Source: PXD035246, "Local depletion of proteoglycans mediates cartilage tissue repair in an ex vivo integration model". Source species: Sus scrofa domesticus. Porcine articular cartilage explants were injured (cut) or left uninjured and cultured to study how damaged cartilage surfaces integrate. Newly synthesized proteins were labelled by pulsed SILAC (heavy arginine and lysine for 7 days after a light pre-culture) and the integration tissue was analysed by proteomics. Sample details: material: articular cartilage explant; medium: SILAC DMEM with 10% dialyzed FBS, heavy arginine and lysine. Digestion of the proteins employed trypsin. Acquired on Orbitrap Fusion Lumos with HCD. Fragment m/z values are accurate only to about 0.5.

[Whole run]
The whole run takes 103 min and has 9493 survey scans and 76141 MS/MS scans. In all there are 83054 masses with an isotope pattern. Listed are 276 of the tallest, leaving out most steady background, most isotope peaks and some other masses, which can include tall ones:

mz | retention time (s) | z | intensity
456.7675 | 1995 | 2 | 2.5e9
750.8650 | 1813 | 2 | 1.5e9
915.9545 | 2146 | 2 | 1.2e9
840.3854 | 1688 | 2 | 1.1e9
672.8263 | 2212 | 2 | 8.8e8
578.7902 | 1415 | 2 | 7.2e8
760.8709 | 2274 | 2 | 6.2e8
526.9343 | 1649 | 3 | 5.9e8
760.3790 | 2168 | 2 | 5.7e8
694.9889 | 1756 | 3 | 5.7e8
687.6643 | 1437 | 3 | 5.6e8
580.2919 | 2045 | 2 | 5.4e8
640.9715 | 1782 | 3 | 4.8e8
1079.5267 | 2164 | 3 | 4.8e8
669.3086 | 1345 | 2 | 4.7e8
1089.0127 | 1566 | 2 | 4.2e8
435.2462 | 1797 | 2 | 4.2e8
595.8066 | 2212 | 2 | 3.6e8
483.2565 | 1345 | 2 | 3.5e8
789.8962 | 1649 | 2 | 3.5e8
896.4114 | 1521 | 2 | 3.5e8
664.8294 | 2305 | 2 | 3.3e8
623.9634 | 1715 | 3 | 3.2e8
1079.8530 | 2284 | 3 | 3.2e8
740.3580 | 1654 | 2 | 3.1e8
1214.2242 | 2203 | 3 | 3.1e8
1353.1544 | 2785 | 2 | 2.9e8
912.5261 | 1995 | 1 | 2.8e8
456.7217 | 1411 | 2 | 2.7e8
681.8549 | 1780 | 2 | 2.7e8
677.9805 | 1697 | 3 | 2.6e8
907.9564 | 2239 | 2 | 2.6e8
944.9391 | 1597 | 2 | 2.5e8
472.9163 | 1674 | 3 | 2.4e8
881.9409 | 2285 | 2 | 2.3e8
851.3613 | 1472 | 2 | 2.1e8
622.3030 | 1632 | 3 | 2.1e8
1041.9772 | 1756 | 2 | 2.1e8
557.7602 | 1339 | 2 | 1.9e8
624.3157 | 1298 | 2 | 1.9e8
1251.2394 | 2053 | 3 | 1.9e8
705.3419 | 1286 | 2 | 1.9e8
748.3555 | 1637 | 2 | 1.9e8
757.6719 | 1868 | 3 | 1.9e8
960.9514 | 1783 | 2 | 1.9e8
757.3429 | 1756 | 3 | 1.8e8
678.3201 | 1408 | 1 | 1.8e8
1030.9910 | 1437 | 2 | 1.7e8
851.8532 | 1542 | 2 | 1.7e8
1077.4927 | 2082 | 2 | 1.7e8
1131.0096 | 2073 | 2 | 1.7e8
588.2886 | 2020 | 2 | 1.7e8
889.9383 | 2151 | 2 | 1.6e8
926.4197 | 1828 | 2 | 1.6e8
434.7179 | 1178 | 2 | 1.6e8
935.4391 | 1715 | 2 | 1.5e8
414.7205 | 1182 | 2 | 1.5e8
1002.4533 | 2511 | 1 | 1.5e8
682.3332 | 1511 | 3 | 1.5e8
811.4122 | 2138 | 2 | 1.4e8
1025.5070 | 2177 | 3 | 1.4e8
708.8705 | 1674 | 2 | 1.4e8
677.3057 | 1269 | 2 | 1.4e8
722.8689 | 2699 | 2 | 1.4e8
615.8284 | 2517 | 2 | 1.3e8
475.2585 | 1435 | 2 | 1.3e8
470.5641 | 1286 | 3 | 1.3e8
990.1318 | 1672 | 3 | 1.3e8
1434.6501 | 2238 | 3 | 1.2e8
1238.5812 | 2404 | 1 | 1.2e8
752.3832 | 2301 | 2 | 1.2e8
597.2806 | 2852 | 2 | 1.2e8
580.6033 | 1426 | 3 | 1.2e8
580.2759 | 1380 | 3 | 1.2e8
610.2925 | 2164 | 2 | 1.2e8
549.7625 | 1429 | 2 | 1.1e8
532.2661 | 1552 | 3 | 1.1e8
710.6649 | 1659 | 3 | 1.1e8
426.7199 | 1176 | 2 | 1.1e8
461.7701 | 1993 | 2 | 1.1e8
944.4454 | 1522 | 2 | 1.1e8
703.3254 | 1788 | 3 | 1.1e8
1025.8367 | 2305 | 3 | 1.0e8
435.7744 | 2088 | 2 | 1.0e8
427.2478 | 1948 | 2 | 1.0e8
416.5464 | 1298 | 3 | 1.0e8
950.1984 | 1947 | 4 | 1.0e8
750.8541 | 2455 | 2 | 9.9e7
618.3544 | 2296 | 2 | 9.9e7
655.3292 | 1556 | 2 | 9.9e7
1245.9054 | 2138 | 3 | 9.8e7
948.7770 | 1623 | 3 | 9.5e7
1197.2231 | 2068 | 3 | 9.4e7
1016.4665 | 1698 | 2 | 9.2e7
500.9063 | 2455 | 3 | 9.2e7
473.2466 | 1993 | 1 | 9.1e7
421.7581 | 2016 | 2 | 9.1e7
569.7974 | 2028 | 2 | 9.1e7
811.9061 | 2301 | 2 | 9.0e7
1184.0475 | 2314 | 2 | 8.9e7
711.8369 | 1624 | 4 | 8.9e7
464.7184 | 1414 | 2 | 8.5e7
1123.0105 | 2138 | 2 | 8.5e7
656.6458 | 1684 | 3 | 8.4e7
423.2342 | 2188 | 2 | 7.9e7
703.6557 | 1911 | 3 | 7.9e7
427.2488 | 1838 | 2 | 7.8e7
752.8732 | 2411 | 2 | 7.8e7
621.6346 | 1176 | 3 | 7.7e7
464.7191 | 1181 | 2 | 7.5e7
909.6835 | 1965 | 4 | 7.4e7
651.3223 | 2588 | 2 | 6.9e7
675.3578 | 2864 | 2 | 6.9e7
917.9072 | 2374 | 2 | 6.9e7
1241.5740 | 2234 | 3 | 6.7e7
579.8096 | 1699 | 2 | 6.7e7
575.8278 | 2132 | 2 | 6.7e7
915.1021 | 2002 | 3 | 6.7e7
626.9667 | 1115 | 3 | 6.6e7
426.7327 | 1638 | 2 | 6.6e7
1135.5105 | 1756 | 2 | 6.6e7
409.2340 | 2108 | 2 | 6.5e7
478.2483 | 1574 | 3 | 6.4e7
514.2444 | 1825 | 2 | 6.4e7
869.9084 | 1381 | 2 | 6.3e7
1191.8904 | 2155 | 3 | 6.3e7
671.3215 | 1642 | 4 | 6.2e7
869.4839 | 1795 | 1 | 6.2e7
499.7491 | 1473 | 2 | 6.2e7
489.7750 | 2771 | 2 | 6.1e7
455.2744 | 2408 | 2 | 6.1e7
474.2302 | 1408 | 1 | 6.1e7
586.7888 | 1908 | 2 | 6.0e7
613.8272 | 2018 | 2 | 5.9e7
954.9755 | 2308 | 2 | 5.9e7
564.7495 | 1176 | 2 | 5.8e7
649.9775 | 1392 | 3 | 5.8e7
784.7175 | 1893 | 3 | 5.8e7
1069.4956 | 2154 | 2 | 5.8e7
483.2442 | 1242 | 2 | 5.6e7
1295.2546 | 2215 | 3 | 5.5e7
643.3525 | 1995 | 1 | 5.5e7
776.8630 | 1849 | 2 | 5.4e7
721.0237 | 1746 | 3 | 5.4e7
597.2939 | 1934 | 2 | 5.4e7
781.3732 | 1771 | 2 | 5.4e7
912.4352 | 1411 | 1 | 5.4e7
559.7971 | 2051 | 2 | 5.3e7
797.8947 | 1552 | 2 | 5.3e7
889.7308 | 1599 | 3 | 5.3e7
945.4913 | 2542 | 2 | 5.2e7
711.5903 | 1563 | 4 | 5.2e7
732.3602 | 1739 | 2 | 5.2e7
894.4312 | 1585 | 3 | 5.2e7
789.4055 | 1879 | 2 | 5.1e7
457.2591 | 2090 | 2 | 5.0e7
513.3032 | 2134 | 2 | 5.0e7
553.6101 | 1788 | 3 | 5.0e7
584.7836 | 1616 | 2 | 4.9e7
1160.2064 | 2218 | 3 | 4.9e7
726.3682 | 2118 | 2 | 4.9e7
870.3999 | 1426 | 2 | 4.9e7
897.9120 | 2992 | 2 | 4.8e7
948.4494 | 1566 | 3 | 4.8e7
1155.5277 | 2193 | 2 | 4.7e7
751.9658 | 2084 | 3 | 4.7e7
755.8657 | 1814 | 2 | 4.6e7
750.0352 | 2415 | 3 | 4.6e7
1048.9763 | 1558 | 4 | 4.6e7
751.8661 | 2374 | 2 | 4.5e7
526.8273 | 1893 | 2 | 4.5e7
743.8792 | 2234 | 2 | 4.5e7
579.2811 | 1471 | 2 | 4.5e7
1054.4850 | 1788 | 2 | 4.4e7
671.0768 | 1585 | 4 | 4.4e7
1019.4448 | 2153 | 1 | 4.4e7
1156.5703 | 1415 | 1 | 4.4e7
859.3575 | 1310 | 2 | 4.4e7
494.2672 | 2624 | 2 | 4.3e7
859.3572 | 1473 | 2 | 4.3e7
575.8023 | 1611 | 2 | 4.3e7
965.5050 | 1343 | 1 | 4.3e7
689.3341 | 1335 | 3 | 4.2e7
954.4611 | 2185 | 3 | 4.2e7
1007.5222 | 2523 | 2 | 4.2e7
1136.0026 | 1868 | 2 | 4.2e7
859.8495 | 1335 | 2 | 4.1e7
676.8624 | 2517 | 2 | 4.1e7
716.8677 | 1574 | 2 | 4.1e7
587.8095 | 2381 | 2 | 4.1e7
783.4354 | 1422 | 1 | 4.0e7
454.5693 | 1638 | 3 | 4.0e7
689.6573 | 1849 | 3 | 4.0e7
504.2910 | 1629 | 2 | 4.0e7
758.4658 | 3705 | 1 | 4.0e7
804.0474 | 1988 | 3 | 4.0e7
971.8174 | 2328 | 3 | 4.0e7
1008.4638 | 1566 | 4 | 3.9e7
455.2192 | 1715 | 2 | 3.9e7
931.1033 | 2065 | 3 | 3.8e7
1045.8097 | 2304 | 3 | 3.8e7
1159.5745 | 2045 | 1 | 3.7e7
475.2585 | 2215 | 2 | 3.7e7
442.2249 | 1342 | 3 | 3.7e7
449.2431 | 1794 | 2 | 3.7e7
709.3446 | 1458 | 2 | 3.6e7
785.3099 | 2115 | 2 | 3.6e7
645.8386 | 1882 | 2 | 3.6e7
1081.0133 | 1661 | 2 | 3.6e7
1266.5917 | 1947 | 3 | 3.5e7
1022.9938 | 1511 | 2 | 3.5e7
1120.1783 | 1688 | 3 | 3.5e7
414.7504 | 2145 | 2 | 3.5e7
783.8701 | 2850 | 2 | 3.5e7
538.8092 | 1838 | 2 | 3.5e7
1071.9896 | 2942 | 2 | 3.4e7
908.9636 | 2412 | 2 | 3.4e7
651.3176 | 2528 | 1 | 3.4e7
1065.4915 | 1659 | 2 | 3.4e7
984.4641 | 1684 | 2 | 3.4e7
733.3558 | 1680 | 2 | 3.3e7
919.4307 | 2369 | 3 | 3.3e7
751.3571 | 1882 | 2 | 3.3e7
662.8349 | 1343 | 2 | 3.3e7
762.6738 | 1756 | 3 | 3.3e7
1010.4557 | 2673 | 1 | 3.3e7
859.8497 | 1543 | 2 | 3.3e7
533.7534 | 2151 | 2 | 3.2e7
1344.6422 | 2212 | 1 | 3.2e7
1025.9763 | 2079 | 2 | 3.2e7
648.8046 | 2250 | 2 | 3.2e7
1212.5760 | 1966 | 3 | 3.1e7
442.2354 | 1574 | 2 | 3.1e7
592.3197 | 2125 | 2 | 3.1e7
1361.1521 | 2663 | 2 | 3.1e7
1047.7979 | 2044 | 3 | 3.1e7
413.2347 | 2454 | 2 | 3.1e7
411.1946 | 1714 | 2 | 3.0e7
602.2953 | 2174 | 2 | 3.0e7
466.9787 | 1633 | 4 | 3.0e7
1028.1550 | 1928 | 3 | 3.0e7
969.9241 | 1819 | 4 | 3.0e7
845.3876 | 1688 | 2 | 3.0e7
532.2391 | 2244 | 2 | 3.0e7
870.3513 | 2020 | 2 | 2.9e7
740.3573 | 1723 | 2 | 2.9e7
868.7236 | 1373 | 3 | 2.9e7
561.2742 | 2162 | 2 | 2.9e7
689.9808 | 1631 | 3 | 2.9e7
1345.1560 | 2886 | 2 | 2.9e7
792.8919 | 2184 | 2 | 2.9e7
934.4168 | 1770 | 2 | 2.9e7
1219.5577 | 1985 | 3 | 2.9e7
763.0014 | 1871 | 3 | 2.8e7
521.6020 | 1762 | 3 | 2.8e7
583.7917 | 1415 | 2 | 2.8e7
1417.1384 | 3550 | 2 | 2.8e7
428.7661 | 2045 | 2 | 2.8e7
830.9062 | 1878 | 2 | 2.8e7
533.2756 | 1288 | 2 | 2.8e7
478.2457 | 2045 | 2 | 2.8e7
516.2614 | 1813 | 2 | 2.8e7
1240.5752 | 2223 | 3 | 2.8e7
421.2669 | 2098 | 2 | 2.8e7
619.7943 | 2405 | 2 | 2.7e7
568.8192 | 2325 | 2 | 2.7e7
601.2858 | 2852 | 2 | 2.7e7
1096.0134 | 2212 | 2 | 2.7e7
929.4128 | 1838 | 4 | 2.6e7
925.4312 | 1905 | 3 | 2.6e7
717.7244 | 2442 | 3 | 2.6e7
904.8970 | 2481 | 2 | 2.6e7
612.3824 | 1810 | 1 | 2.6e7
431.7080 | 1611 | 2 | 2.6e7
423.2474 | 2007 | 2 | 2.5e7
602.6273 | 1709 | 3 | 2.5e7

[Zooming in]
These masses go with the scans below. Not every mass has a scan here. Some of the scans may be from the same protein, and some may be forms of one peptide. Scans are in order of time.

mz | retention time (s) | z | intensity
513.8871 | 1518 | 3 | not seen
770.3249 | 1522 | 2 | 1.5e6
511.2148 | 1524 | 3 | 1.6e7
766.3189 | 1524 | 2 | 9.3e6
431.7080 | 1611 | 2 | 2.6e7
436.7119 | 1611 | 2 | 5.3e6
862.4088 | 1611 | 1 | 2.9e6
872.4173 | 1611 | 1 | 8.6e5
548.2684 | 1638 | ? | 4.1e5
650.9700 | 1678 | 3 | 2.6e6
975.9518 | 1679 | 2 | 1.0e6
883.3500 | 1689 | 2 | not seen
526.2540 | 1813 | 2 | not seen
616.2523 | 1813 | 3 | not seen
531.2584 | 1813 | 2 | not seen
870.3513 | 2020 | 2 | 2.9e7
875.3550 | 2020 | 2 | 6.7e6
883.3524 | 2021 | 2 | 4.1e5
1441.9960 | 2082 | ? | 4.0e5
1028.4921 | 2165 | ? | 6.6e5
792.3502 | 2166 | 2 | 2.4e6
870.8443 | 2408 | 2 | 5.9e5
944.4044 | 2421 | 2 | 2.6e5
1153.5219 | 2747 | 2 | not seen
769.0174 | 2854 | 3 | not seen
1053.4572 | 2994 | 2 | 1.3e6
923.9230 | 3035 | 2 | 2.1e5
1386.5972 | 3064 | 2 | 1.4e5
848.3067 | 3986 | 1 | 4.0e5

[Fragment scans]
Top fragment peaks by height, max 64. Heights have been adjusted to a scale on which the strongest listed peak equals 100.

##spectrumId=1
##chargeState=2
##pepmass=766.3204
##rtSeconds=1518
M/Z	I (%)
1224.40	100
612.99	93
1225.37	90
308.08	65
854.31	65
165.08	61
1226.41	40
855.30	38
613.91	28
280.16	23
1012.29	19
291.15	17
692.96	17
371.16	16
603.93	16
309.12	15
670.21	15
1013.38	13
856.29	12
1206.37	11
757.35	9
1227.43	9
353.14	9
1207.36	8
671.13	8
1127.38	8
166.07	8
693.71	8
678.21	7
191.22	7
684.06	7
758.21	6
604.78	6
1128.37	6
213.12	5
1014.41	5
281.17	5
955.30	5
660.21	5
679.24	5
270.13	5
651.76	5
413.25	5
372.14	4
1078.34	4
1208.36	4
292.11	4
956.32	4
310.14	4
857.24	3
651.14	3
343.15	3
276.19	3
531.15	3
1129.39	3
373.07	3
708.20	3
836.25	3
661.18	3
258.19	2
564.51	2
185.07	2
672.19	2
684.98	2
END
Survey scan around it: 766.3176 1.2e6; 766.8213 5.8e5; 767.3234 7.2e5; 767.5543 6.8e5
Candidate sequences:
- FC[Carbamidomethyl]PDGTPSPC[Carbamidomethyl]HEK [firm]
Source protein: Cartilage oligomeric matrix protein (COMP, A0A8D2BJ94)
What each peak is: y11 1224.40, y11++ 612.99, y11 13C 1225.37, b2 308.08, y7 854.31, y7 13C 855.30, a2 280.16, y9 1012.29, y12++ 692.96, y11-H2O++ 603.93, y5 670.21, y9 13C 1013.38, y11-H2O 1206.37, y11-H2O 13C 1207.36, y5 13C 671.13, y10 1127.38, b6 678.21, y10 13C 1128.37, y8 955.30, b6-H2O 660.21, y3 413.25, y2 276.19, y7-H2O 836.25, b6-H2O 13C 661.18, y2-H2O 258.19

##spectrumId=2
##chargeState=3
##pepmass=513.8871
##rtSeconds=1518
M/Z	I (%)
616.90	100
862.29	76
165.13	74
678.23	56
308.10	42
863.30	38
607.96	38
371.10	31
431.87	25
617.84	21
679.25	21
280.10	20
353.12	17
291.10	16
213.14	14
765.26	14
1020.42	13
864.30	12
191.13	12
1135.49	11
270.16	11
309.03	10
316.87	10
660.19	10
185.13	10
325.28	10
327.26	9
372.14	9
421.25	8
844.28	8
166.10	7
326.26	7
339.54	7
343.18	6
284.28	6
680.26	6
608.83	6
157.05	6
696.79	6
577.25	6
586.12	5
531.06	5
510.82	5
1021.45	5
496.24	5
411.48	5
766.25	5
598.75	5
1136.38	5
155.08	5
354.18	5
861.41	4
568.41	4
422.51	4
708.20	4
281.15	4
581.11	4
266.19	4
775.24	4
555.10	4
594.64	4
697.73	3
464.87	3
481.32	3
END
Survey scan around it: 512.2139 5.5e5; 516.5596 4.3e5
Against scan 1, the neutral mass is about 8.01 Da heavier. Recurring here: scan 1's b2. Shifted by that mass, divided by the ion's charge: that scan's y2 to 284.28, y3 to 421.25, y9 to 1020.42, y10 to 1135.49, y11++ to 616.90.
Candidate sequences:
- FC[Carbamidomethyl]PDGTPSPC[Carbamidomethyl]HEK[Label:13C(6)15N(2)] [firm]
Source protein: Cartilage oligomeric matrix protein (COMP, A0A8D2BJ94)
What each peak is: y11++ 616.90, b8 or y7 862.29, y5 or b6 678.23, b2 308.10, y11-H2O++ 607.96, y7++ or b8++ 431.87, a2 280.10, y4++ 291.10, y6 765.26, y9 1020.42, y10 1135.49, b6-H2O or y5-H2O 660.19, y3 421.25, y2 284.28, y12++ 696.79, b5 577.25, y9++ 510.82, y9 13C 1021.45, y6 13C 766.25, y10 13C 1136.38, y1 155.08, y10++ 568.41, y4 581.11, y2-H2O 266.19, b7 775.24

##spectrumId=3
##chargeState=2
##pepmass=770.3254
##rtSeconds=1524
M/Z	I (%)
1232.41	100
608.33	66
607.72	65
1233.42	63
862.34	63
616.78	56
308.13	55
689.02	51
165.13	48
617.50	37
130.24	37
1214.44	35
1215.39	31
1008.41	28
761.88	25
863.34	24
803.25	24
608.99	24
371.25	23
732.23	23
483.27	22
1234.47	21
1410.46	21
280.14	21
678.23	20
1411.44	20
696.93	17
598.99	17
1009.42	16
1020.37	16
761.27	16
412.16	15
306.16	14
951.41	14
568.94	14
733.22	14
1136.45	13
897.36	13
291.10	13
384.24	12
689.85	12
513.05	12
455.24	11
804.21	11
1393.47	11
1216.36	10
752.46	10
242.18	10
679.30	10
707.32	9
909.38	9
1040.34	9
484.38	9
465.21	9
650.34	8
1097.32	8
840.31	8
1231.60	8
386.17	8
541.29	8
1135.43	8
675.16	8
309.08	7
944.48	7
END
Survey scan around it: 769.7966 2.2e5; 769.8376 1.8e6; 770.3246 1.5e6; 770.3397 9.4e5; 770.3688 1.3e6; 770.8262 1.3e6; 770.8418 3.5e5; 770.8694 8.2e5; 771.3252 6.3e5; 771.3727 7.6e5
The same neutral mass as scan 2, at another charge and at about the same time. Shared peaks include scan 2's b2, y9, y10, y11++ and y12++.
Candidate sequences:
- FC[Carbamidomethyl]PDGTPSPC[Carbamidomethyl]HEK[Label:13C(6)15N(2)] [firm]
Source protein: Cartilage oligomeric matrix protein (COMP, A0A8D2BJ94)
What each peak is: y11 1232.41, y11-H2O++ 607.72, y11 13C 1233.42, y7 862.34, y11++ 616.78, b2 308.13, y7 13C 863.34, a2 280.14, y5 or b6 678.23, y12++ 696.93, y9 1020.37, prec-H2O++ 761.27, y10 1135.43

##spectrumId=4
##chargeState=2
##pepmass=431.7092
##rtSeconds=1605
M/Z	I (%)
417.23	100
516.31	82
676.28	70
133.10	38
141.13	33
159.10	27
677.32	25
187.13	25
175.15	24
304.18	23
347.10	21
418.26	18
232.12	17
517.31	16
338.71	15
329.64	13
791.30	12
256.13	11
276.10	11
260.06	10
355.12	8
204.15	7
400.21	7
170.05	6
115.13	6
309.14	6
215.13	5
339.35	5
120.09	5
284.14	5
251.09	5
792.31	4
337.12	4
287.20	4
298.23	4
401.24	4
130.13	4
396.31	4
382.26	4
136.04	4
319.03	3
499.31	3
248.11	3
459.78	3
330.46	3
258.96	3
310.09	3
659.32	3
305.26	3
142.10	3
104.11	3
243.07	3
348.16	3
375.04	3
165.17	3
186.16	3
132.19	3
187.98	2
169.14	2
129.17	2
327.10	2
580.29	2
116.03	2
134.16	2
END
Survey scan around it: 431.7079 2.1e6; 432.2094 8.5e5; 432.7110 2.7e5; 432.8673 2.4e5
Candidate sequences:
- ADC[Carbamidomethyl]VLER [firm]
Source protein: Cartilage oligomeric matrix protein (COMP, A0A8D2BJ94)
What each peak is: y3 417.23, y4 516.31, y5 676.28, a2 159.10, y5 13C 677.32, b2 187.13, y1 175.15, y2 304.18, b3 347.10, y3 13C 418.26, y4 13C 517.31, y5++ 338.71, y5-H2O++ 329.64, y6 791.30, y3-NH3 400.21, y6 13C 792.31, y2-NH3 287.20, a3 319.03, y4-NH3 499.31, y5-NH3 659.32, b2-H2O 169.14

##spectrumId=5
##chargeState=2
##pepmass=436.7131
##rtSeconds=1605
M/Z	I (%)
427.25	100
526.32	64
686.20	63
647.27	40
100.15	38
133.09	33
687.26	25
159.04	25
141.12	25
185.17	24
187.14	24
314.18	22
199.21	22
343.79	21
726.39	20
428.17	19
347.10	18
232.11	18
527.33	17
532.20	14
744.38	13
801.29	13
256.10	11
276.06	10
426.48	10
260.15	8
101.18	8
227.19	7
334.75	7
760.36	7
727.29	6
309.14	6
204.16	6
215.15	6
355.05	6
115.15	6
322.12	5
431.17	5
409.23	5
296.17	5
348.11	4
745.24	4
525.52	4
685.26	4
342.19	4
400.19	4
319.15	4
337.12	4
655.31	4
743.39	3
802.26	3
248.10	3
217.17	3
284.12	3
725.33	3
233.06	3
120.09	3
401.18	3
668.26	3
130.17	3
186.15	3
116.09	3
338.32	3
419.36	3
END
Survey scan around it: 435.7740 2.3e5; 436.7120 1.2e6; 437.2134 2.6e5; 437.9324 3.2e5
Against scan 4, the neutral mass is about 10.01 Da heavier. The peaks in common include that scan's b2 and b3. Moved by the same mass: that scan's y1 to 185.17, y2 to 314.18, y3 to 427.25, y4 to 526.32, y5 to 686.20.
Candidate sequences:
- ADC[Carbamidomethyl]VLER[Label:13C(6)15N(4)] [firm]
Source protein: Cartilage oligomeric matrix protein (COMP, A0A8D2BJ94)
What each peak is: y3 427.25, y4 526.32, y5 686.20, y5 13C 687.26, a2 159.04, y1 185.17, b2 187.14, y2 314.18, y5++ 343.79, b3 347.10, y4 13C 527.33, y6 801.29, y3-H2O 409.23, y2-H2O 296.17, a3 319.15, y6 13C 802.26, y5-H2O 668.26

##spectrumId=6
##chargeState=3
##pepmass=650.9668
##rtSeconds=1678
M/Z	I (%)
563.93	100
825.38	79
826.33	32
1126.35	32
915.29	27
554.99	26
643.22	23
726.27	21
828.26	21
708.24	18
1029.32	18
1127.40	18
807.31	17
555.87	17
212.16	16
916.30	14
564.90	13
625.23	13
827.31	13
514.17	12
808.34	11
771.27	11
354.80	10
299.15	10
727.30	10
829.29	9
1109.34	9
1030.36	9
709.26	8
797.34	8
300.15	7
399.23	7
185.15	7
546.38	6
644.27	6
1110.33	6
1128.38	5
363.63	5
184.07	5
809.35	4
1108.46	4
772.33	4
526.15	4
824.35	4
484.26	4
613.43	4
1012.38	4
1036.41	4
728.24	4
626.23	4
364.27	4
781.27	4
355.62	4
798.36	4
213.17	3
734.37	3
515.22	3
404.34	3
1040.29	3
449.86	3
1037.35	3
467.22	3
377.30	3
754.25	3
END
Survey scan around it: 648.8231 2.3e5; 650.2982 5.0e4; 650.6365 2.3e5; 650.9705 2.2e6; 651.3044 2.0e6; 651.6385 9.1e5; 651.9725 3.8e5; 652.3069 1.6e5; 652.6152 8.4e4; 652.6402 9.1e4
Candidate sequences:
- K[Label:13C(6)15N(2)]DNC[Carbamidomethyl]VTVPNSGQEDVDR[Label:13C(6)15N(4)] [firm]
Source protein: Cartilage oligomeric matrix protein (COMP, A0A8D2BJ94)
What each peak is: y10++ 563.93, b7 825.38, y10 1126.35, y8 915.29, y5 643.22, b6 726.27, y7 828.26, b6-H2O 708.24, y9 1029.32, y10 13C 1127.40, b7-H2O 807.31, y8 13C 916.30, b5 625.23, y4 514.17, y6 771.27, b6 13C 727.30, y7 13C 829.29, y9 13C 1030.36, a7 797.34, y3 399.23, y1 185.15, y5 13C 644.27, b6++ 363.63, y10-H2O 1108.46, y6 13C 772.33, b4 526.15, y11++ 613.43, y9-NH3 1012.38, b9 1036.41, b9 13C 1037.35, y6-NH3 754.25

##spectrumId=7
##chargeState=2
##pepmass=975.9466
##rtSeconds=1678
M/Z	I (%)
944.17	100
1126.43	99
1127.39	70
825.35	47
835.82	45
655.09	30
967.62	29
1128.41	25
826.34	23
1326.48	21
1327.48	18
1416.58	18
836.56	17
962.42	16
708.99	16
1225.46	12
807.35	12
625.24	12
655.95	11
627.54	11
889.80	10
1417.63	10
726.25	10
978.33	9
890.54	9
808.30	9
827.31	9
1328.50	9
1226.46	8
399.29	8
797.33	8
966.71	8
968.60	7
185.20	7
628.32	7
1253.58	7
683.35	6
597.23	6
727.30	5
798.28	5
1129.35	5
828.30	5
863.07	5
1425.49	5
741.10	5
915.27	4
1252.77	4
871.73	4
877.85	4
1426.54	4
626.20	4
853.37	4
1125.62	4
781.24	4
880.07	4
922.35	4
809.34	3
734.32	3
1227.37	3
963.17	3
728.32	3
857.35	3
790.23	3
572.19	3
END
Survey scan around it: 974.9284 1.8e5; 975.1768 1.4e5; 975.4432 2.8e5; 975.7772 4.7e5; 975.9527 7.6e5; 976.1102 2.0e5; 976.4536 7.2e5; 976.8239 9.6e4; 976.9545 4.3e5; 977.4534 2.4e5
The same neutral mass as scan 6, at another charge and at about the same time. Recurring here: scan 6's b5, b6, b7, y1, y3, y7, y8 and y10.
Candidate sequences:
- K[Label:13C(6)15N(2)]DNC[Carbamidomethyl]VTVPNSGQEDVDR[Label:13C(6)15N(4)] [firm]
Source protein: Cartilage oligomeric matrix protein (COMP, A0A8D2BJ94)
What each peak is: y10 1126.43, y10 13C 1127.39, b7 825.35, b12++ or y12-H2O++ 655.09, b7 13C 826.34, y12 1326.48, y12 13C 1327.48, y11 1225.46, b7-H2O 807.35, b5 625.24, b6 726.25, y11 13C 1226.46, y3 399.29, a7 797.33, y1 185.20, a5 597.23, b6 13C 727.30, y7 828.30, y13 1425.49, y8 915.27, y13 13C 1426.54, b8 922.35

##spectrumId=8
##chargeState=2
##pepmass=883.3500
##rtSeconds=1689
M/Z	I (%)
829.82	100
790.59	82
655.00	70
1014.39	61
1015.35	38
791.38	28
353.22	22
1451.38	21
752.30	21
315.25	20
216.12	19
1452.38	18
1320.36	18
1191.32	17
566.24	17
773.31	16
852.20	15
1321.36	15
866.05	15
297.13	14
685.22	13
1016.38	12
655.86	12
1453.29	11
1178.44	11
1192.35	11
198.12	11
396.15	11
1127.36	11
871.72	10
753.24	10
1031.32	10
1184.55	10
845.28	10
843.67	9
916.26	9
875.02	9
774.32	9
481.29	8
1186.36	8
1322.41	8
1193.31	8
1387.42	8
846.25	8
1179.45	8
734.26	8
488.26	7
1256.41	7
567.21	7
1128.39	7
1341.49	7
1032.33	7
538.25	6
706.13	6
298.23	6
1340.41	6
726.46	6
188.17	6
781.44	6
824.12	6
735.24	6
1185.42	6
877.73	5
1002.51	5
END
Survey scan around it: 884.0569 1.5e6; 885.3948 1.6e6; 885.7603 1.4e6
Candidate sequences:
- NTVMEC[Carbamidomethyl]DAC[Carbamidomethyl]GM[Oxidation]QPAR[Label:13C(6)15N(4)] [firm]
Source protein: Cartilage oligomeric matrix protein (COMP, A0A8D2BJ94)
What each peak is: y9-NH3 1014.39, y9-NH3 13C 1015.35, y3 353.22, y12 1451.38, b3 315.25, b2 216.12, y12 13C 1452.38, y11 1320.36, y10 1191.32, y11 13C 1321.36, b3-H2O 297.13, y6 685.22, y10 13C 1192.35, b2-H2O 198.12, y9 1031.32, y7 845.28, y8 916.26, y4 481.29, y9 13C 1032.33, y12++ 726.46, a2 188.17

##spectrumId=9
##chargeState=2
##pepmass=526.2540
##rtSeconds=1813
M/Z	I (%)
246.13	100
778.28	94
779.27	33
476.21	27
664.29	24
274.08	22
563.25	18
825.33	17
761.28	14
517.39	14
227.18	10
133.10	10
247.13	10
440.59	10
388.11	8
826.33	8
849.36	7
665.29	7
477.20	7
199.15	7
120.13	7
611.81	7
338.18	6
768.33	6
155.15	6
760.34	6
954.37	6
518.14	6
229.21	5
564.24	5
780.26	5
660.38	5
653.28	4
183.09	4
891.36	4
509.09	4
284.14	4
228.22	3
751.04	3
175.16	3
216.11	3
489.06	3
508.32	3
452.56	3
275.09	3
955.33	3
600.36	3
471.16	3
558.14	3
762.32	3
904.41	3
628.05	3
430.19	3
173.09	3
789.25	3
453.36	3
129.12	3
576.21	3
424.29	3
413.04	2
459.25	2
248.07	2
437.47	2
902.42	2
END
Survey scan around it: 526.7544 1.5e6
Candidate sequences:
- C[Carbamidomethyl]INTSPGFR [firm]
Source protein: Cartilage oligomeric matrix protein (COMP, A0A8D2BJ94)
What each peak is: a2 246.13, y7 778.28, y7 13C 779.27, y4 476.21, y6 664.29, b2 274.08, y5 563.25, y7-NH3 761.28, prec-H2O++ 517.39, a1 133.10, b3 388.11, a8 849.36, y6 13C 665.29, y4 13C 477.20, immonium F 120.13, y7-H2O 760.34, y5 13C 564.24, y8 891.36, y1 175.16, b4-H2O 471.16, b5-H2O 558.14, y7-NH3 13C 762.32, b5 576.21, y4-NH3 459.25

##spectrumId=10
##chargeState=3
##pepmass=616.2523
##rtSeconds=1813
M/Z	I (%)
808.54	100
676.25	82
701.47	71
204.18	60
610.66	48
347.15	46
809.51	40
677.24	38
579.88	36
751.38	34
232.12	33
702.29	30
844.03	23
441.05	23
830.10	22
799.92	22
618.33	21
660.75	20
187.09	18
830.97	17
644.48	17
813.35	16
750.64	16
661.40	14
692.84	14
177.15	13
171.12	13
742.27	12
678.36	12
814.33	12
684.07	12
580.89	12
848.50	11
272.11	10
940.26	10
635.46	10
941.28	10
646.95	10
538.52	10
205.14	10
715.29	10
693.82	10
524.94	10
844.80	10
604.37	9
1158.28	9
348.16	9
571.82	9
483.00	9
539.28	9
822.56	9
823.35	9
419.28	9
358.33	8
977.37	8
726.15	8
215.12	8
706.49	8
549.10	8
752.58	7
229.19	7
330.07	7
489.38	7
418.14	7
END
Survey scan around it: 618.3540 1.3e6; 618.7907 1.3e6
Candidate sequences:
- C[Carbamidomethyl]ADVNEC[Carbamidomethyl]NAHPC[Carbamidomethyl]FPR [firm]
Source protein: Cartilage oligomeric matrix protein (COMP, A0A8D2BJ94)
What each peak is: y13++ 808.54, y5 676.25, y11++ 701.47, a2 204.18, prec-H2O+++ 610.66, b3 347.15, y5 13C 677.24, y9++ 579.88, b2 232.12, y14++ 844.03, y10++ 644.48, y6 813.35, y2 272.11, y3 419.28, a4 418.14

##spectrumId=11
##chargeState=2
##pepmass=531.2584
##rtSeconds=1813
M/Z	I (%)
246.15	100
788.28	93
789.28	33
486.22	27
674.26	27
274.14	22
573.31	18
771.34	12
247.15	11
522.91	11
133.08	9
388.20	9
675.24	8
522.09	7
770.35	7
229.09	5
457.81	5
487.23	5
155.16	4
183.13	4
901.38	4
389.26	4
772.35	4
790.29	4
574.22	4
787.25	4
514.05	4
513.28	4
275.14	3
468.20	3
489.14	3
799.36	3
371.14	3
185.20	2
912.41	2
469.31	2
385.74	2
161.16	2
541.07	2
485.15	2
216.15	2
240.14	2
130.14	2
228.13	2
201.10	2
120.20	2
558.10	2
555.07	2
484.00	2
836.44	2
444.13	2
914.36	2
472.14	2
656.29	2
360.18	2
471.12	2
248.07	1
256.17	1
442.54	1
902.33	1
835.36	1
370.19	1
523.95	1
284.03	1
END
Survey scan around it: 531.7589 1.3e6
Against scan 9, this peptide measures about 10.01 Da heavier. Shared peaks include that scan's b2 and b3. Moved by the same mass: scan 9's y1 to 185.20, y4 to 486.22, y5 to 573.31, y6 to 674.26, y7 to 788.28.
Candidate sequences:
- C[Carbamidomethyl]INTSPGFR[Label:13C(6)15N(4)] [firm]
Source protein: Cartilage oligomeric matrix protein (COMP, A0A8D2BJ94)
What each peak is: a2 246.15, y7 788.28, y7 13C 789.28, y4 486.22, y6 674.26, b2 274.14, y5 573.31, y7-NH3 771.34, a1 133.08, b3 388.20, y6 13C 675.24, y7-H2O 770.35, y4 13C 487.23, y8 901.38, y7-NH3 13C 772.35, y5 13C 574.22, y4-H2O 468.20, b4 489.14, y1 185.20, y8 13C 902.33

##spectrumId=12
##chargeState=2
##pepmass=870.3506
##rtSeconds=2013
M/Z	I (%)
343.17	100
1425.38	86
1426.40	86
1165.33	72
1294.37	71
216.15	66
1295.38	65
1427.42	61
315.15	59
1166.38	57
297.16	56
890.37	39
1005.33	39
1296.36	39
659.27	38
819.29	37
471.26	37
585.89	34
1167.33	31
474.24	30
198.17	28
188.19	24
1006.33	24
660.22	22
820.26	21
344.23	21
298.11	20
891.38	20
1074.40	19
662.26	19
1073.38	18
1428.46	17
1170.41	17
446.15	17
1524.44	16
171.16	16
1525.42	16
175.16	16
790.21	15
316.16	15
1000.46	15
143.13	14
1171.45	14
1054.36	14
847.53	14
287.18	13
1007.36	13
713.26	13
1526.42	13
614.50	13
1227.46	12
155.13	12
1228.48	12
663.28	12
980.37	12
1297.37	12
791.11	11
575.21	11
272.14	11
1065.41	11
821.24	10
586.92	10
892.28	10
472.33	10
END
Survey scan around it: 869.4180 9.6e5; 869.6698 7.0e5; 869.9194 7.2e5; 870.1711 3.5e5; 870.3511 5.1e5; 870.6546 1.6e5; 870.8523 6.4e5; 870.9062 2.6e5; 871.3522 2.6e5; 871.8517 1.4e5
Compared with scan 8, this peptide measures about 26.00 Da lighter. Recurring here: scan 8's b2 and b3. Moved by the same mass: scan 8's y6 to 659.27, y7 to 819.29, y8 to 890.37, y9 to 1005.33, y10 to 1165.33.
Candidate sequences:
- NTVMEC[Carbamidomethyl]DAC[Carbamidomethyl]GMQPAR [firm]
Source protein: Cartilage oligomeric matrix protein (COMP, A0A8D2BJ94)
What each peak is: y3 343.17, y12 1425.38, y12 13C 1426.40, y10 1165.33, y11 1294.37, b2 216.15, y11 13C 1295.38, b3 315.15, y10 13C 1166.38, b3-H2O 297.16, y8 890.37, y9 1005.33, y6 659.27, y7 819.29, y4 471.26, b2-H2O 198.17, a2 188.19, y9 13C 1006.33, y7 13C 820.26, y8 13C 891.38, b4 446.15, y13 1524.44, y13 13C 1525.42, y1 175.16, a3 287.18, y12++ 713.26, b5 575.21, y4 13C 472.33

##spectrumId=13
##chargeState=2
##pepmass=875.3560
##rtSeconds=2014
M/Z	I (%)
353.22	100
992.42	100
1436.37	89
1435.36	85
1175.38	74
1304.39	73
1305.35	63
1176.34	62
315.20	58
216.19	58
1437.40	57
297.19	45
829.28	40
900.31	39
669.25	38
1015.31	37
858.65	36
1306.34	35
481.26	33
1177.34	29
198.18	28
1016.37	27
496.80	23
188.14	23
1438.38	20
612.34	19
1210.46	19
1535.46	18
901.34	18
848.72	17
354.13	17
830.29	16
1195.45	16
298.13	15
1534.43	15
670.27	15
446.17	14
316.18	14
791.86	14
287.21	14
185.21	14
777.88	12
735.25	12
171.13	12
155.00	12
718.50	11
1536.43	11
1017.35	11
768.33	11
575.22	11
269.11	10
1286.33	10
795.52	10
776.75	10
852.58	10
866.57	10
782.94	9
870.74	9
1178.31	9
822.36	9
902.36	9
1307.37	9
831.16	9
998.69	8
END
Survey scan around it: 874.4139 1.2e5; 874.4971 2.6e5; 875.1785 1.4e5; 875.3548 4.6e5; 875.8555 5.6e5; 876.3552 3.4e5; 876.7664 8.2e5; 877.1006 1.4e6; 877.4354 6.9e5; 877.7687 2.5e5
Against scan 12, the neutral mass is about 10.01 Da heavier. The peaks in common include scan 12's b2, b3, b4 and b5. Moved by the same mass: that scan's y3 to 353.22, y4 to 481.26, y6 to 669.25, y7 to 829.28, y8 to 900.31.
Candidate sequences:
- NTVMEC[Carbamidomethyl]DAC[Carbamidomethyl]GMQPAR[Label:13C(6)15N(4)] [firm]
Source protein: Cartilage oligomeric matrix protein (COMP, A0A8D2BJ94)
What each peak is: y3 353.22, y12 13C 1436.37, y12 1435.36, y10 1175.38, y11 1304.39, y11 13C 1305.35, y10 13C 1176.34, b3 315.20, b2 216.19, y7 829.28, y8 900.31, y6 669.25, y9 1015.31, y4 481.26, y9 13C 1016.37, a2 188.14, y5 612.34, y13 13C 1535.46, y8 13C 901.34, y3 13C 354.13, y7 13C 830.29, y13 1534.43, y6 13C 670.27, b4 446.17, a3 287.21, b6 735.25, b5 575.22, y11-H2O 1286.33, prec-H2O++ 866.57

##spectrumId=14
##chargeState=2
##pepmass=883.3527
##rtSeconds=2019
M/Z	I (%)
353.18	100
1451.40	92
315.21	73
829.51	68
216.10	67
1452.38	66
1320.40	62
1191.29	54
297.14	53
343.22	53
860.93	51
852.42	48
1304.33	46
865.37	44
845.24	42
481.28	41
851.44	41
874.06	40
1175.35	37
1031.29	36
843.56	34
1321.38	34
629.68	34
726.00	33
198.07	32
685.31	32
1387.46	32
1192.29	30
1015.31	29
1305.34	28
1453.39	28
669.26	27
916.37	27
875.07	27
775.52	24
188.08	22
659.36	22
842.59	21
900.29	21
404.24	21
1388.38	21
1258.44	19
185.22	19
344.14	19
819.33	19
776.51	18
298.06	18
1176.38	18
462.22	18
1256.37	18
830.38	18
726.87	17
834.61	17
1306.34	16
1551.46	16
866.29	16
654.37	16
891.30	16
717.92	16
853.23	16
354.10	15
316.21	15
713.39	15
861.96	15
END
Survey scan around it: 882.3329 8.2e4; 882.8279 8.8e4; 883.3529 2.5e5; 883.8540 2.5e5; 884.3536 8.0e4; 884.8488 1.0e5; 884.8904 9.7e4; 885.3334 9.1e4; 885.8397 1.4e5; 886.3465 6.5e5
Same precursor as scan 8, but 5 min later. A modification may sit on another residue here, which would move the fragments between the two sites. Recurring here: that scan's b2, b3, y3, y4 and y12.
Candidate sequences:
- NTVM[Oxidation]EC[Carbamidomethyl]DAC[Carbamidomethyl]GMQPAR[Label:13C(6)15N(4)] [fair]
- NTVMEC[Carbamidomethyl]DAC[Carbamidomethyl]GM[Oxidation]QPAR[Label:13C(6)15N(4)] [speculative]
Source protein: Cartilage oligomeric matrix protein (COMP, A0A8D2BJ94)
What each peak is, taking the likeliest candidate: y3 353.18, y12 1451.40, b3 315.21, y7 829.51, b2 216.10, y12 13C 1452.38, b3-H2O 297.14, y11 1304.33, y4 481.28, prec-H2O++ 874.06, y10 1175.35, b2-H2O 198.07, y9 1015.31, y11 13C 1305.34, y6 669.26, a2 188.08, y8 900.29, y1 185.22, y10 13C 1176.38, b4 462.22, y7 13C 830.38, y3 13C 354.10

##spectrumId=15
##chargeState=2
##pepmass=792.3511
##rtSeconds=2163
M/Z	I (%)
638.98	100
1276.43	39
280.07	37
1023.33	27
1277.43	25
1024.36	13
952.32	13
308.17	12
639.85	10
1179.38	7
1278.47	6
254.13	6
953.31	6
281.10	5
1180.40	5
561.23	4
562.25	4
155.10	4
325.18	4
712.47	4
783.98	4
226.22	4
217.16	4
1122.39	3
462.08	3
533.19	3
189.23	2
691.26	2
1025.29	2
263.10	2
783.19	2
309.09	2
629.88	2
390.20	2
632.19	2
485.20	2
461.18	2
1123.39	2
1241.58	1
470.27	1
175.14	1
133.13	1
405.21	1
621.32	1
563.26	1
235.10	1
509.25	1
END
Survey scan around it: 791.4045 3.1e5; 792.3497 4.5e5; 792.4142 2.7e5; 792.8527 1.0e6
Candidate sequences:
- C[Carbamidomethyl]FPGVAC[Carbamidomethyl]TETASGAR [firm]
Source protein: Cartilage oligomeric matrix protein (COMP, A0A8D2BJ94)
What each peak is: y13++ 638.98, y13 1276.43, a2 280.07, y10 1023.33, y13 13C 1277.43, y10 13C 1024.36, y9 952.32, b2 308.17, y12 1179.38, y9 13C 953.31, y12 13C 1180.40, b5 561.23, y6 562.25, y14++ 712.47, y11 1122.39, b4 462.08, a5 533.19, y7 691.26, prec-H2O++ 783.19, y4 390.20, b6 632.19, y5 461.18, b10 1123.39, y6 13C 563.26

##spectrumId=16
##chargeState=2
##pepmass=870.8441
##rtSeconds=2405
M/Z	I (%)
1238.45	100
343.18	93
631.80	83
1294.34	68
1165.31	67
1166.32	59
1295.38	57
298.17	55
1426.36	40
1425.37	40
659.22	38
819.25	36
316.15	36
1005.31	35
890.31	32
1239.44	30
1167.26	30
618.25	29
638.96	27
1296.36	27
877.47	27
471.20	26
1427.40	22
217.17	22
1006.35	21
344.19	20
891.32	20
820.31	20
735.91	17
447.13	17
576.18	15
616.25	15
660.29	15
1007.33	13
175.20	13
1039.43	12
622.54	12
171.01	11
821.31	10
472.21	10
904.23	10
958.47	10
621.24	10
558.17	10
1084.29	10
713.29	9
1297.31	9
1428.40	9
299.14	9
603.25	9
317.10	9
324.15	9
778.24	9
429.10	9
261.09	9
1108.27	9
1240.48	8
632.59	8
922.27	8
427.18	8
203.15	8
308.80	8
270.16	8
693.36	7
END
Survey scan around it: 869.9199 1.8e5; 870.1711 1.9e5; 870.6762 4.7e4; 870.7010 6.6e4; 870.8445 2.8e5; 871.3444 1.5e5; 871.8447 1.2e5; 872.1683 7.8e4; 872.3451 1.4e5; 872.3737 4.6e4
Against scan 12, this peptide measures about 0.99 Da heavier. Shared peaks include that scan's y6, y7, y8, y9, y10, y11, y12 and y12++.
Candidate sequences:
- N[Deamidated]TVMEC[Carbamidomethyl]DAC[Carbamidomethyl]GMQPAR [firm]
Source protein: Cartilage oligomeric matrix protein (COMP, A0A8D2BJ94)
What each peak is: y3 343.18, y11 1294.34, y10 1165.31, y10 13C 1166.32, y11 13C 1295.38, y12 13C 1426.36, y12 1425.37, y6 659.22, y7 819.25, b3 316.15, y9 1005.31, y8 890.31, y4 471.20, y9 13C 1006.35, y8 13C 891.32, y7 13C 820.31, b4 447.13, b5 576.18, y6 13C 660.29, y4 13C 472.21, b8-H2O 904.23, b5-H2O 558.17, y12++ 713.29, b4-H2O 429.10, b8 922.27

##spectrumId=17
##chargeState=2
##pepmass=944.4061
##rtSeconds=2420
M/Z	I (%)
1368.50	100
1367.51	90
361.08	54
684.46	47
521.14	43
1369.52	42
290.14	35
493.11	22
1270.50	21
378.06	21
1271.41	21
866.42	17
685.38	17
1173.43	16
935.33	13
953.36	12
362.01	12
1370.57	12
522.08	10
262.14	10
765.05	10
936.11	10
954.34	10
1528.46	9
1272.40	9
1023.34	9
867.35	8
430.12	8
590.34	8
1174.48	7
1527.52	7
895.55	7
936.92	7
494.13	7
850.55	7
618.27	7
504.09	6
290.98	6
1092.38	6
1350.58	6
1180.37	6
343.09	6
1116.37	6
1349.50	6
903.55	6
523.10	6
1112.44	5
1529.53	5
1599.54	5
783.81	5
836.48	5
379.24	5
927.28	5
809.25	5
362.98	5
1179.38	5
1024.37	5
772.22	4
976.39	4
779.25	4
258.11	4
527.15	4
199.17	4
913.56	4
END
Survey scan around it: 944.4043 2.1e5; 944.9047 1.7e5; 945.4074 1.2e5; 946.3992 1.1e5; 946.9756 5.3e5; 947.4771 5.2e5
Candidate sequences:
- C[Carbamidomethyl]EAC[Carbamidomethyl]PPGYSGPTHEGVGL [firm]
Source protein: Cartilage oligomeric matrix protein (COMP, A0A8D2BJ94)
What each peak is: y14 1367.51, b3 361.08, y14++ 684.46, b4 521.14, b2 290.14, a4 493.11, y13 1270.50, y13 13C 1271.41, y9 866.42, y12 1173.43, y10 953.36, b3 13C 362.01, b4 13C 522.08, a2 262.14, y10 13C 954.34, y9 13C 867.35, a5 590.34, y12 13C 1174.48, y15 1527.52, b5 618.27, b4-NH3 504.09, b3-H2O 343.09, y11 1116.37, y14-H2O 1349.50, y8 809.25, b7 772.22

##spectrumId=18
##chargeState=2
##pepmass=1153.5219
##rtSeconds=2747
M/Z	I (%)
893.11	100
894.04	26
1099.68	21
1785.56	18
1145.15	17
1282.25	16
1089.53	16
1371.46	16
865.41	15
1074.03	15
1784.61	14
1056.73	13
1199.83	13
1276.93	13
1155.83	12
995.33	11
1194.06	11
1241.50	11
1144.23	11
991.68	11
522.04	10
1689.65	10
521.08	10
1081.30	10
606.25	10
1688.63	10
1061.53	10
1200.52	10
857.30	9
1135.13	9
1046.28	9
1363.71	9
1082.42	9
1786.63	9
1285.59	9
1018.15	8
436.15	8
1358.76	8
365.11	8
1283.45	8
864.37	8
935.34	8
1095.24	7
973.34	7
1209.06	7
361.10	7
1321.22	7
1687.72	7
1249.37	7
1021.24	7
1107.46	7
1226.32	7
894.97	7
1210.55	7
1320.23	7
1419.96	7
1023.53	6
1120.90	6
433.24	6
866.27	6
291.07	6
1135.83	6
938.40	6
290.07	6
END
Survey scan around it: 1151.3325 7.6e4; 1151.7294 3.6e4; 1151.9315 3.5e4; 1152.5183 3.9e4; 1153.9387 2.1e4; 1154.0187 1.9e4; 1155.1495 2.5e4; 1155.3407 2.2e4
Candidate sequences:
- C[Carbamidomethyl]EAC[Carbamidomethyl]PPGYSGPTHEGVGLAFAK with an M+1 precursor [good]
Source protein: Cartilage oligomeric matrix protein (COMP, A0A8D2BJ94)
What each peak is: y18++ 893.11, y18 13C 1785.56, y18 1784.61, prec-H2O++ 1144.23, b4 521.08, y6 606.25, y4 436.15, y3 365.11, b8 935.34, b3 361.10, y17 1687.72, a12 1249.37, b2 290.07

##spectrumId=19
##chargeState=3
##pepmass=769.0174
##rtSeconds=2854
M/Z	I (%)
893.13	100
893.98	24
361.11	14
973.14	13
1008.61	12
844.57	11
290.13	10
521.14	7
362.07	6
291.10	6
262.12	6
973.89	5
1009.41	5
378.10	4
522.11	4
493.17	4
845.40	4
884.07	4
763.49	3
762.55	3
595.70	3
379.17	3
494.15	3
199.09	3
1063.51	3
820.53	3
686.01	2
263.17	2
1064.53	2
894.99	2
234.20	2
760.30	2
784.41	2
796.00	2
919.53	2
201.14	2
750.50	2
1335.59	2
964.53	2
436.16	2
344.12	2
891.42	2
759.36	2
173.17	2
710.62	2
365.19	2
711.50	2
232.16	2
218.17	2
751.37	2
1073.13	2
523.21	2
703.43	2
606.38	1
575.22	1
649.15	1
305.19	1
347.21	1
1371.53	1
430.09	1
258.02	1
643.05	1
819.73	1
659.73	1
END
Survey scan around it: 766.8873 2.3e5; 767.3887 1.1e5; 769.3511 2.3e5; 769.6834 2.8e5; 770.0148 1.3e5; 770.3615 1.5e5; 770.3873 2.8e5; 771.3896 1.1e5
Against scan 17, the neutral mass is about 417.23 Da heavier. Shared peaks include scan 17's b2, b3 and b4. Moved by the same mass, divided by the ion's charge: scan 17's y14++ to 893.13 (y18++ here).
Candidate sequences:
- C[Carbamidomethyl]EAC[Carbamidomethyl]PPGYSGPTHEGVGLAFAK [firm]
Source protein: Cartilage oligomeric matrix protein (COMP, A0A8D2BJ94)
What each peak is: y18++ 893.13, b3 361.11, y19++ 973.14, y20++ 1008.61, y17++ 844.57, b2 290.13, b4 521.14, a2 262.12, a4 493.17, y18-H2O++ 884.07, y8 762.55, y18+++ 595.70, y14++ 686.01, y16++ 796.00

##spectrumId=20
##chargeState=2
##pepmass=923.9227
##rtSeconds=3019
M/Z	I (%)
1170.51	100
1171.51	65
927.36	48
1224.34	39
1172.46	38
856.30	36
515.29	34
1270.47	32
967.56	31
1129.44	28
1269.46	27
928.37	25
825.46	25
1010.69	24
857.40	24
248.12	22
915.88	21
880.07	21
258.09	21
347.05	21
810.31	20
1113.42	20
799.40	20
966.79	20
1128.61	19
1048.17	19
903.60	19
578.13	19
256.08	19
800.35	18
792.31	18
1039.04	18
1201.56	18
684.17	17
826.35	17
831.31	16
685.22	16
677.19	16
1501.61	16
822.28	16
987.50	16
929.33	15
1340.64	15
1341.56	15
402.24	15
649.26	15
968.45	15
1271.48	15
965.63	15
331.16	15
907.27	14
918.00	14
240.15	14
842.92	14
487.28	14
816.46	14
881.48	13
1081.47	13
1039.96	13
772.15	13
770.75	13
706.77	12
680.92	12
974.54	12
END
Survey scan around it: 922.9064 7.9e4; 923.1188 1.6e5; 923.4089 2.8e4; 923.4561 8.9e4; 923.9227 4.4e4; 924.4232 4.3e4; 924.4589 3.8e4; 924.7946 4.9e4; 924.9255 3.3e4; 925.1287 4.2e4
Candidate sequences:
- SC[Carbamidomethyl]VC[Carbamidomethyl]AVGWAGNGILC[Carbamidomethyl]GR[Label:13C(6)15N(4)] [firm]
Source protein: Cartilage oligomeric matrix protein (COMP, A0A8D2BJ94)
What each peak is: y11 1170.51, y11 13C 1171.51, y9 927.36, y8 856.30, y4 515.29, y12 1269.46, y9 13C 928.37, y8 13C 857.40, b2 248.12, b3 347.05, y10 1113.42, y7 799.40, b10 1048.17, b5 578.13, b6 677.19, y13 1340.64, y13 13C 1341.56, y3 402.24, a6 649.26

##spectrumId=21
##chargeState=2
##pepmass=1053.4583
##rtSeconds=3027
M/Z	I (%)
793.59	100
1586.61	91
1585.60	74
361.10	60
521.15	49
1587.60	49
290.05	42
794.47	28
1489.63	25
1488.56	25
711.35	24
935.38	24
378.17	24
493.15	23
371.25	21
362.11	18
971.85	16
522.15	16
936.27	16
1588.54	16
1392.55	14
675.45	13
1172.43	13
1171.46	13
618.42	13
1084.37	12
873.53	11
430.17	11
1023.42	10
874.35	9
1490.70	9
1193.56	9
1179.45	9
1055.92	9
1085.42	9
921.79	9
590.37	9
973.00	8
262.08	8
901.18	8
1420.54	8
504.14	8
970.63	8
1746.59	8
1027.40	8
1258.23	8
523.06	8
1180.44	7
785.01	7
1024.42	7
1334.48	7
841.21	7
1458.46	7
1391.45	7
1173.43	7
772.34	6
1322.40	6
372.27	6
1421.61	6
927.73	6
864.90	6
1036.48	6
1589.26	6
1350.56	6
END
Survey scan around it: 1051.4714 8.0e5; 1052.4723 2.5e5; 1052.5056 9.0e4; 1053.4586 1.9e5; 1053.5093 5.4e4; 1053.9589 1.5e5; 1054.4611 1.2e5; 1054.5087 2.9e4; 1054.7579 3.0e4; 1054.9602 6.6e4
Relative to scan 19, this peptide measures about 199.13 Da lighter. Shared peaks include scan 19's b2, b3 and b4. Moved by the same mass, divided by the ion's charge: that scan's y18++ to 793.59 (y16++ here), y19++ to 873.53 (y17++ here).
Candidate sequences:
- C[Carbamidomethyl]EAC[Carbamidomethyl]PPGYSGPTHEGVGLAF [firm]
Source protein: Cartilage oligomeric matrix protein (COMP, A0A8D2BJ94)
What each peak is: y16++ 793.59, y16 13C 1586.61, y16 1585.60, b3 361.10, b4 521.15, b2 290.05, y15 13C 1489.63, y15 1488.56, b8 935.38, a4 493.15, b3 13C 362.11, b4 13C 522.15, b8 13C 936.27, y12 1171.46, b5 618.42, y11 1084.37, y17++ 873.53, y11 13C 1085.42, a5 590.37, a2 262.08, y10 1027.40, y13 1334.48, y14 1391.45, b7 772.34

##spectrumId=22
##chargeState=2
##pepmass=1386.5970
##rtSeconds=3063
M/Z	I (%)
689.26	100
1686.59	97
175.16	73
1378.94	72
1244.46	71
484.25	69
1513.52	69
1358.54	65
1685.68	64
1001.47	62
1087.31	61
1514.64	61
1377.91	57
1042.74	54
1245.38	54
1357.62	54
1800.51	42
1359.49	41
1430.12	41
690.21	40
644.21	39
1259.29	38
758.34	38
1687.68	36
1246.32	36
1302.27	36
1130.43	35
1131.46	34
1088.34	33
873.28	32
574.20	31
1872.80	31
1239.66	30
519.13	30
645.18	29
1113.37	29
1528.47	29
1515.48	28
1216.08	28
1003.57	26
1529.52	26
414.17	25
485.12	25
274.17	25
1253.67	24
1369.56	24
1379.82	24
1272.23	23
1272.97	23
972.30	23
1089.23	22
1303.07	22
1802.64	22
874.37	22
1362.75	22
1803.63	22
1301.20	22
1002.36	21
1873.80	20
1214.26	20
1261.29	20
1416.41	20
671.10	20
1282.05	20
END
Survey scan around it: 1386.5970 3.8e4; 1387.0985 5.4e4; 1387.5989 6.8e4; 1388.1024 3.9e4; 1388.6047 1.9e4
Candidate sequences:
- GIGDAC[Carbamidomethyl]DPDADGDGVLNEQDNC[Carbamidomethyl]PLVR [firm]
Source protein: Cartilage oligomeric matrix protein (COMP, A0A8D2BJ94)
What each peak is: b7 689.26, y1 175.16, y10 1244.46, y4 484.25, y13 1513.52, y25++ 1358.54, y15 1685.68, y8 1001.47, b11 1087.31, y13 13C 1514.64, prec-H2O++ 1377.91, y19++ 1042.74, y10 13C 1245.38, y11 1357.62, y16 1800.51, b7 13C 690.21, y5 644.21, b13 1259.29, y6 758.34, y9 1130.43, b11 13C 1088.34, y7 873.28, b6 574.20, y9-NH3 1113.37, b16 1528.47, b16 13C 1529.52, b5 414.17, y4 13C 485.12, y2 274.17, y23++ 1272.97, b10 972.30, y7 13C 874.37, y8 13C 1002.36, b7-H2O 671.10

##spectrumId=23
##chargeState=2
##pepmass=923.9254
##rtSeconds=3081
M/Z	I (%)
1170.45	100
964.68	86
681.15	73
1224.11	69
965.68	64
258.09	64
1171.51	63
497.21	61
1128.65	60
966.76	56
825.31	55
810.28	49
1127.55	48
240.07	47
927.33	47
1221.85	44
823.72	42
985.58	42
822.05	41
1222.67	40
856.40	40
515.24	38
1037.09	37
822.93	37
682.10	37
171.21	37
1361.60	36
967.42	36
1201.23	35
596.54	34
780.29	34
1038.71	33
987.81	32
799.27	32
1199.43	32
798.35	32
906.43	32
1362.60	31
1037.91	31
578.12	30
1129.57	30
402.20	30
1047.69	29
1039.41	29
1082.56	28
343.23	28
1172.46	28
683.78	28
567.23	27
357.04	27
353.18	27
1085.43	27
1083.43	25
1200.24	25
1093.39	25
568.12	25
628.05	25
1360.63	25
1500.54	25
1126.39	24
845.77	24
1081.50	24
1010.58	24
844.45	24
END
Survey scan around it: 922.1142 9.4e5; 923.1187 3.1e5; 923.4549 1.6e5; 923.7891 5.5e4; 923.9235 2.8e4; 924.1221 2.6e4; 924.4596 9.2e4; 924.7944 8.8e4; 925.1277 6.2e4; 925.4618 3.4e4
The same precursor as scan 20. Recurring here: scan 20's b5, y3, y4, y7, y8, y9 and y11.
Candidate sequences:
- SC[Carbamidomethyl]VC[Carbamidomethyl]AVGWAGNGILC[Carbamidomethyl]GR[Label:13C(6)15N(4)] [good]
Source protein: Cartilage oligomeric matrix protein (COMP, A0A8D2BJ94)
What each peak is: y11 1170.45, y11 13C 1171.51, y4-H2O 497.21, y9 927.33, y8 856.40, y4 515.24, y7 799.27, b5 578.12, y3 402.20, y5 628.05, y14 1500.54

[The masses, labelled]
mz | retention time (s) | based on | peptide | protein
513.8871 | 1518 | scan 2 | FC[Carbamidomethyl]PDGTPSPC[Carbamidomethyl]HEK[Label:13C(6)15N(2)] | COMP
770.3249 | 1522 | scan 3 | FC[Carbamidomethyl]PDGTPSPC[Carbamidomethyl]HEK[Label:13C(6)15N(2)] | COMP
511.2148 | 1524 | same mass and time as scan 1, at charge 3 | FC[Carbamidomethyl]PDGTPSPC[Carbamidomethyl]HEK | COMP
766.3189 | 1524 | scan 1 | FC[Carbamidomethyl]PDGTPSPC[Carbamidomethyl]HEK | COMP
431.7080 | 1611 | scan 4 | ADC[Carbamidomethyl]VLER | COMP
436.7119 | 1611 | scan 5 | ADC[Carbamidomethyl]VLER[Label:13C(6)15N(4)] | COMP
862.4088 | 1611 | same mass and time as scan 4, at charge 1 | ADC[Carbamidomethyl]VLER | COMP
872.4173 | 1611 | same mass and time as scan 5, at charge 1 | ADC[Carbamidomethyl]VLER[Label:13C(6)15N(4)] | COMP
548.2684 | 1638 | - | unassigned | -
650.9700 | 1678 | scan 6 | K[Label:13C(6)15N(2)]DNC[Carbamidomethyl]VTVPNSGQEDVDR[Label:13C(6)15N(4)] | COMP
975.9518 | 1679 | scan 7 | K[Label:13C(6)15N(2)]DNC[Carbamidomethyl]VTVPNSGQEDVDR[Label:13C(6)15N(4)] | COMP
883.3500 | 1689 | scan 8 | NTVMEC[Carbamidomethyl]DAC[Carbamidomethyl]GM[Oxidation]QPAR[Label:13C(6)15N(4)] | COMP
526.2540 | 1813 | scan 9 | C[Carbamidomethyl]INTSPGFR | COMP
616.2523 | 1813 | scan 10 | C[Carbamidomethyl]ADVNEC[Carbamidomethyl]NAHPC[Carbamidomethyl]FPR | COMP
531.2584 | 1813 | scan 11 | C[Carbamidomethyl]INTSPGFR[Label:13C(6)15N(4)] | COMP
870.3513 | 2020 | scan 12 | NTVMEC[Carbamidomethyl]DAC[Carbamidomethyl]GMQPAR | COMP
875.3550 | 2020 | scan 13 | NTVMEC[Carbamidomethyl]DAC[Carbamidomethyl]GMQPAR[Label:13C(6)15N(4)] | COMP
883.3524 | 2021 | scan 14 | NTVM[Oxidation]EC[Carbamidomethyl]DAC[Carbamidomethyl]GMQPAR[Label:13C(6)15N(4)] (site uncertain) | COMP
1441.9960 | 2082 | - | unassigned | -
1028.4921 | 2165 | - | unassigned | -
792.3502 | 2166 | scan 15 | C[Carbamidomethyl]FPGVAC[Carbamidomethyl]TETASGAR | COMP
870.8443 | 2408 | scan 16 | N[Deamidated]TVMEC[Carbamidomethyl]DAC[Carbamidomethyl]GMQPAR | COMP
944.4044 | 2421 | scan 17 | C[Carbamidomethyl]EAC[Carbamidomethyl]PPGYSGPTHEGVGL | COMP
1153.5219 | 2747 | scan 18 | C[Carbamidomethyl]EAC[Carbamidomethyl]PPGYSGPTHEGVGLAFAK with an M+1 precursor | COMP
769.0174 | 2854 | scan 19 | C[Carbamidomethyl]EAC[Carbamidomethyl]PPGYSGPTHEGVGLAFAK | COMP
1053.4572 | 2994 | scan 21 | C[Carbamidomethyl]EAC[Carbamidomethyl]PPGYSGPTHEGVGLAF | COMP
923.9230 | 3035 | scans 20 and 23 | SC[Carbamidomethyl]VC[Carbamidomethyl]AVGWAGNGILC[Carbamidomethyl]GR[Label:13C(6)15N(4)] | COMP
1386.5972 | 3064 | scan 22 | GIGDAC[Carbamidomethyl]DPDADGDGVLNEQDNC[Carbamidomethyl]PLVR | COMP
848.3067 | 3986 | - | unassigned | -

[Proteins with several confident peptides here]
- Scans 1, 2, 3, 4, 5, 6, 7, 8, 9, 10, 11, 12, 13, 14, 15, 16, 17, 18, 19, 20, 21, 22 and 23: 12 peptides of Cartilage oligomeric matrix protein (COMP, A0A8D2BJ94). These scans cover residues 64-78, 95-109, 124-138, 141-171, 227-246, 251-267, 288-304 and 306-331 of its 758 residues.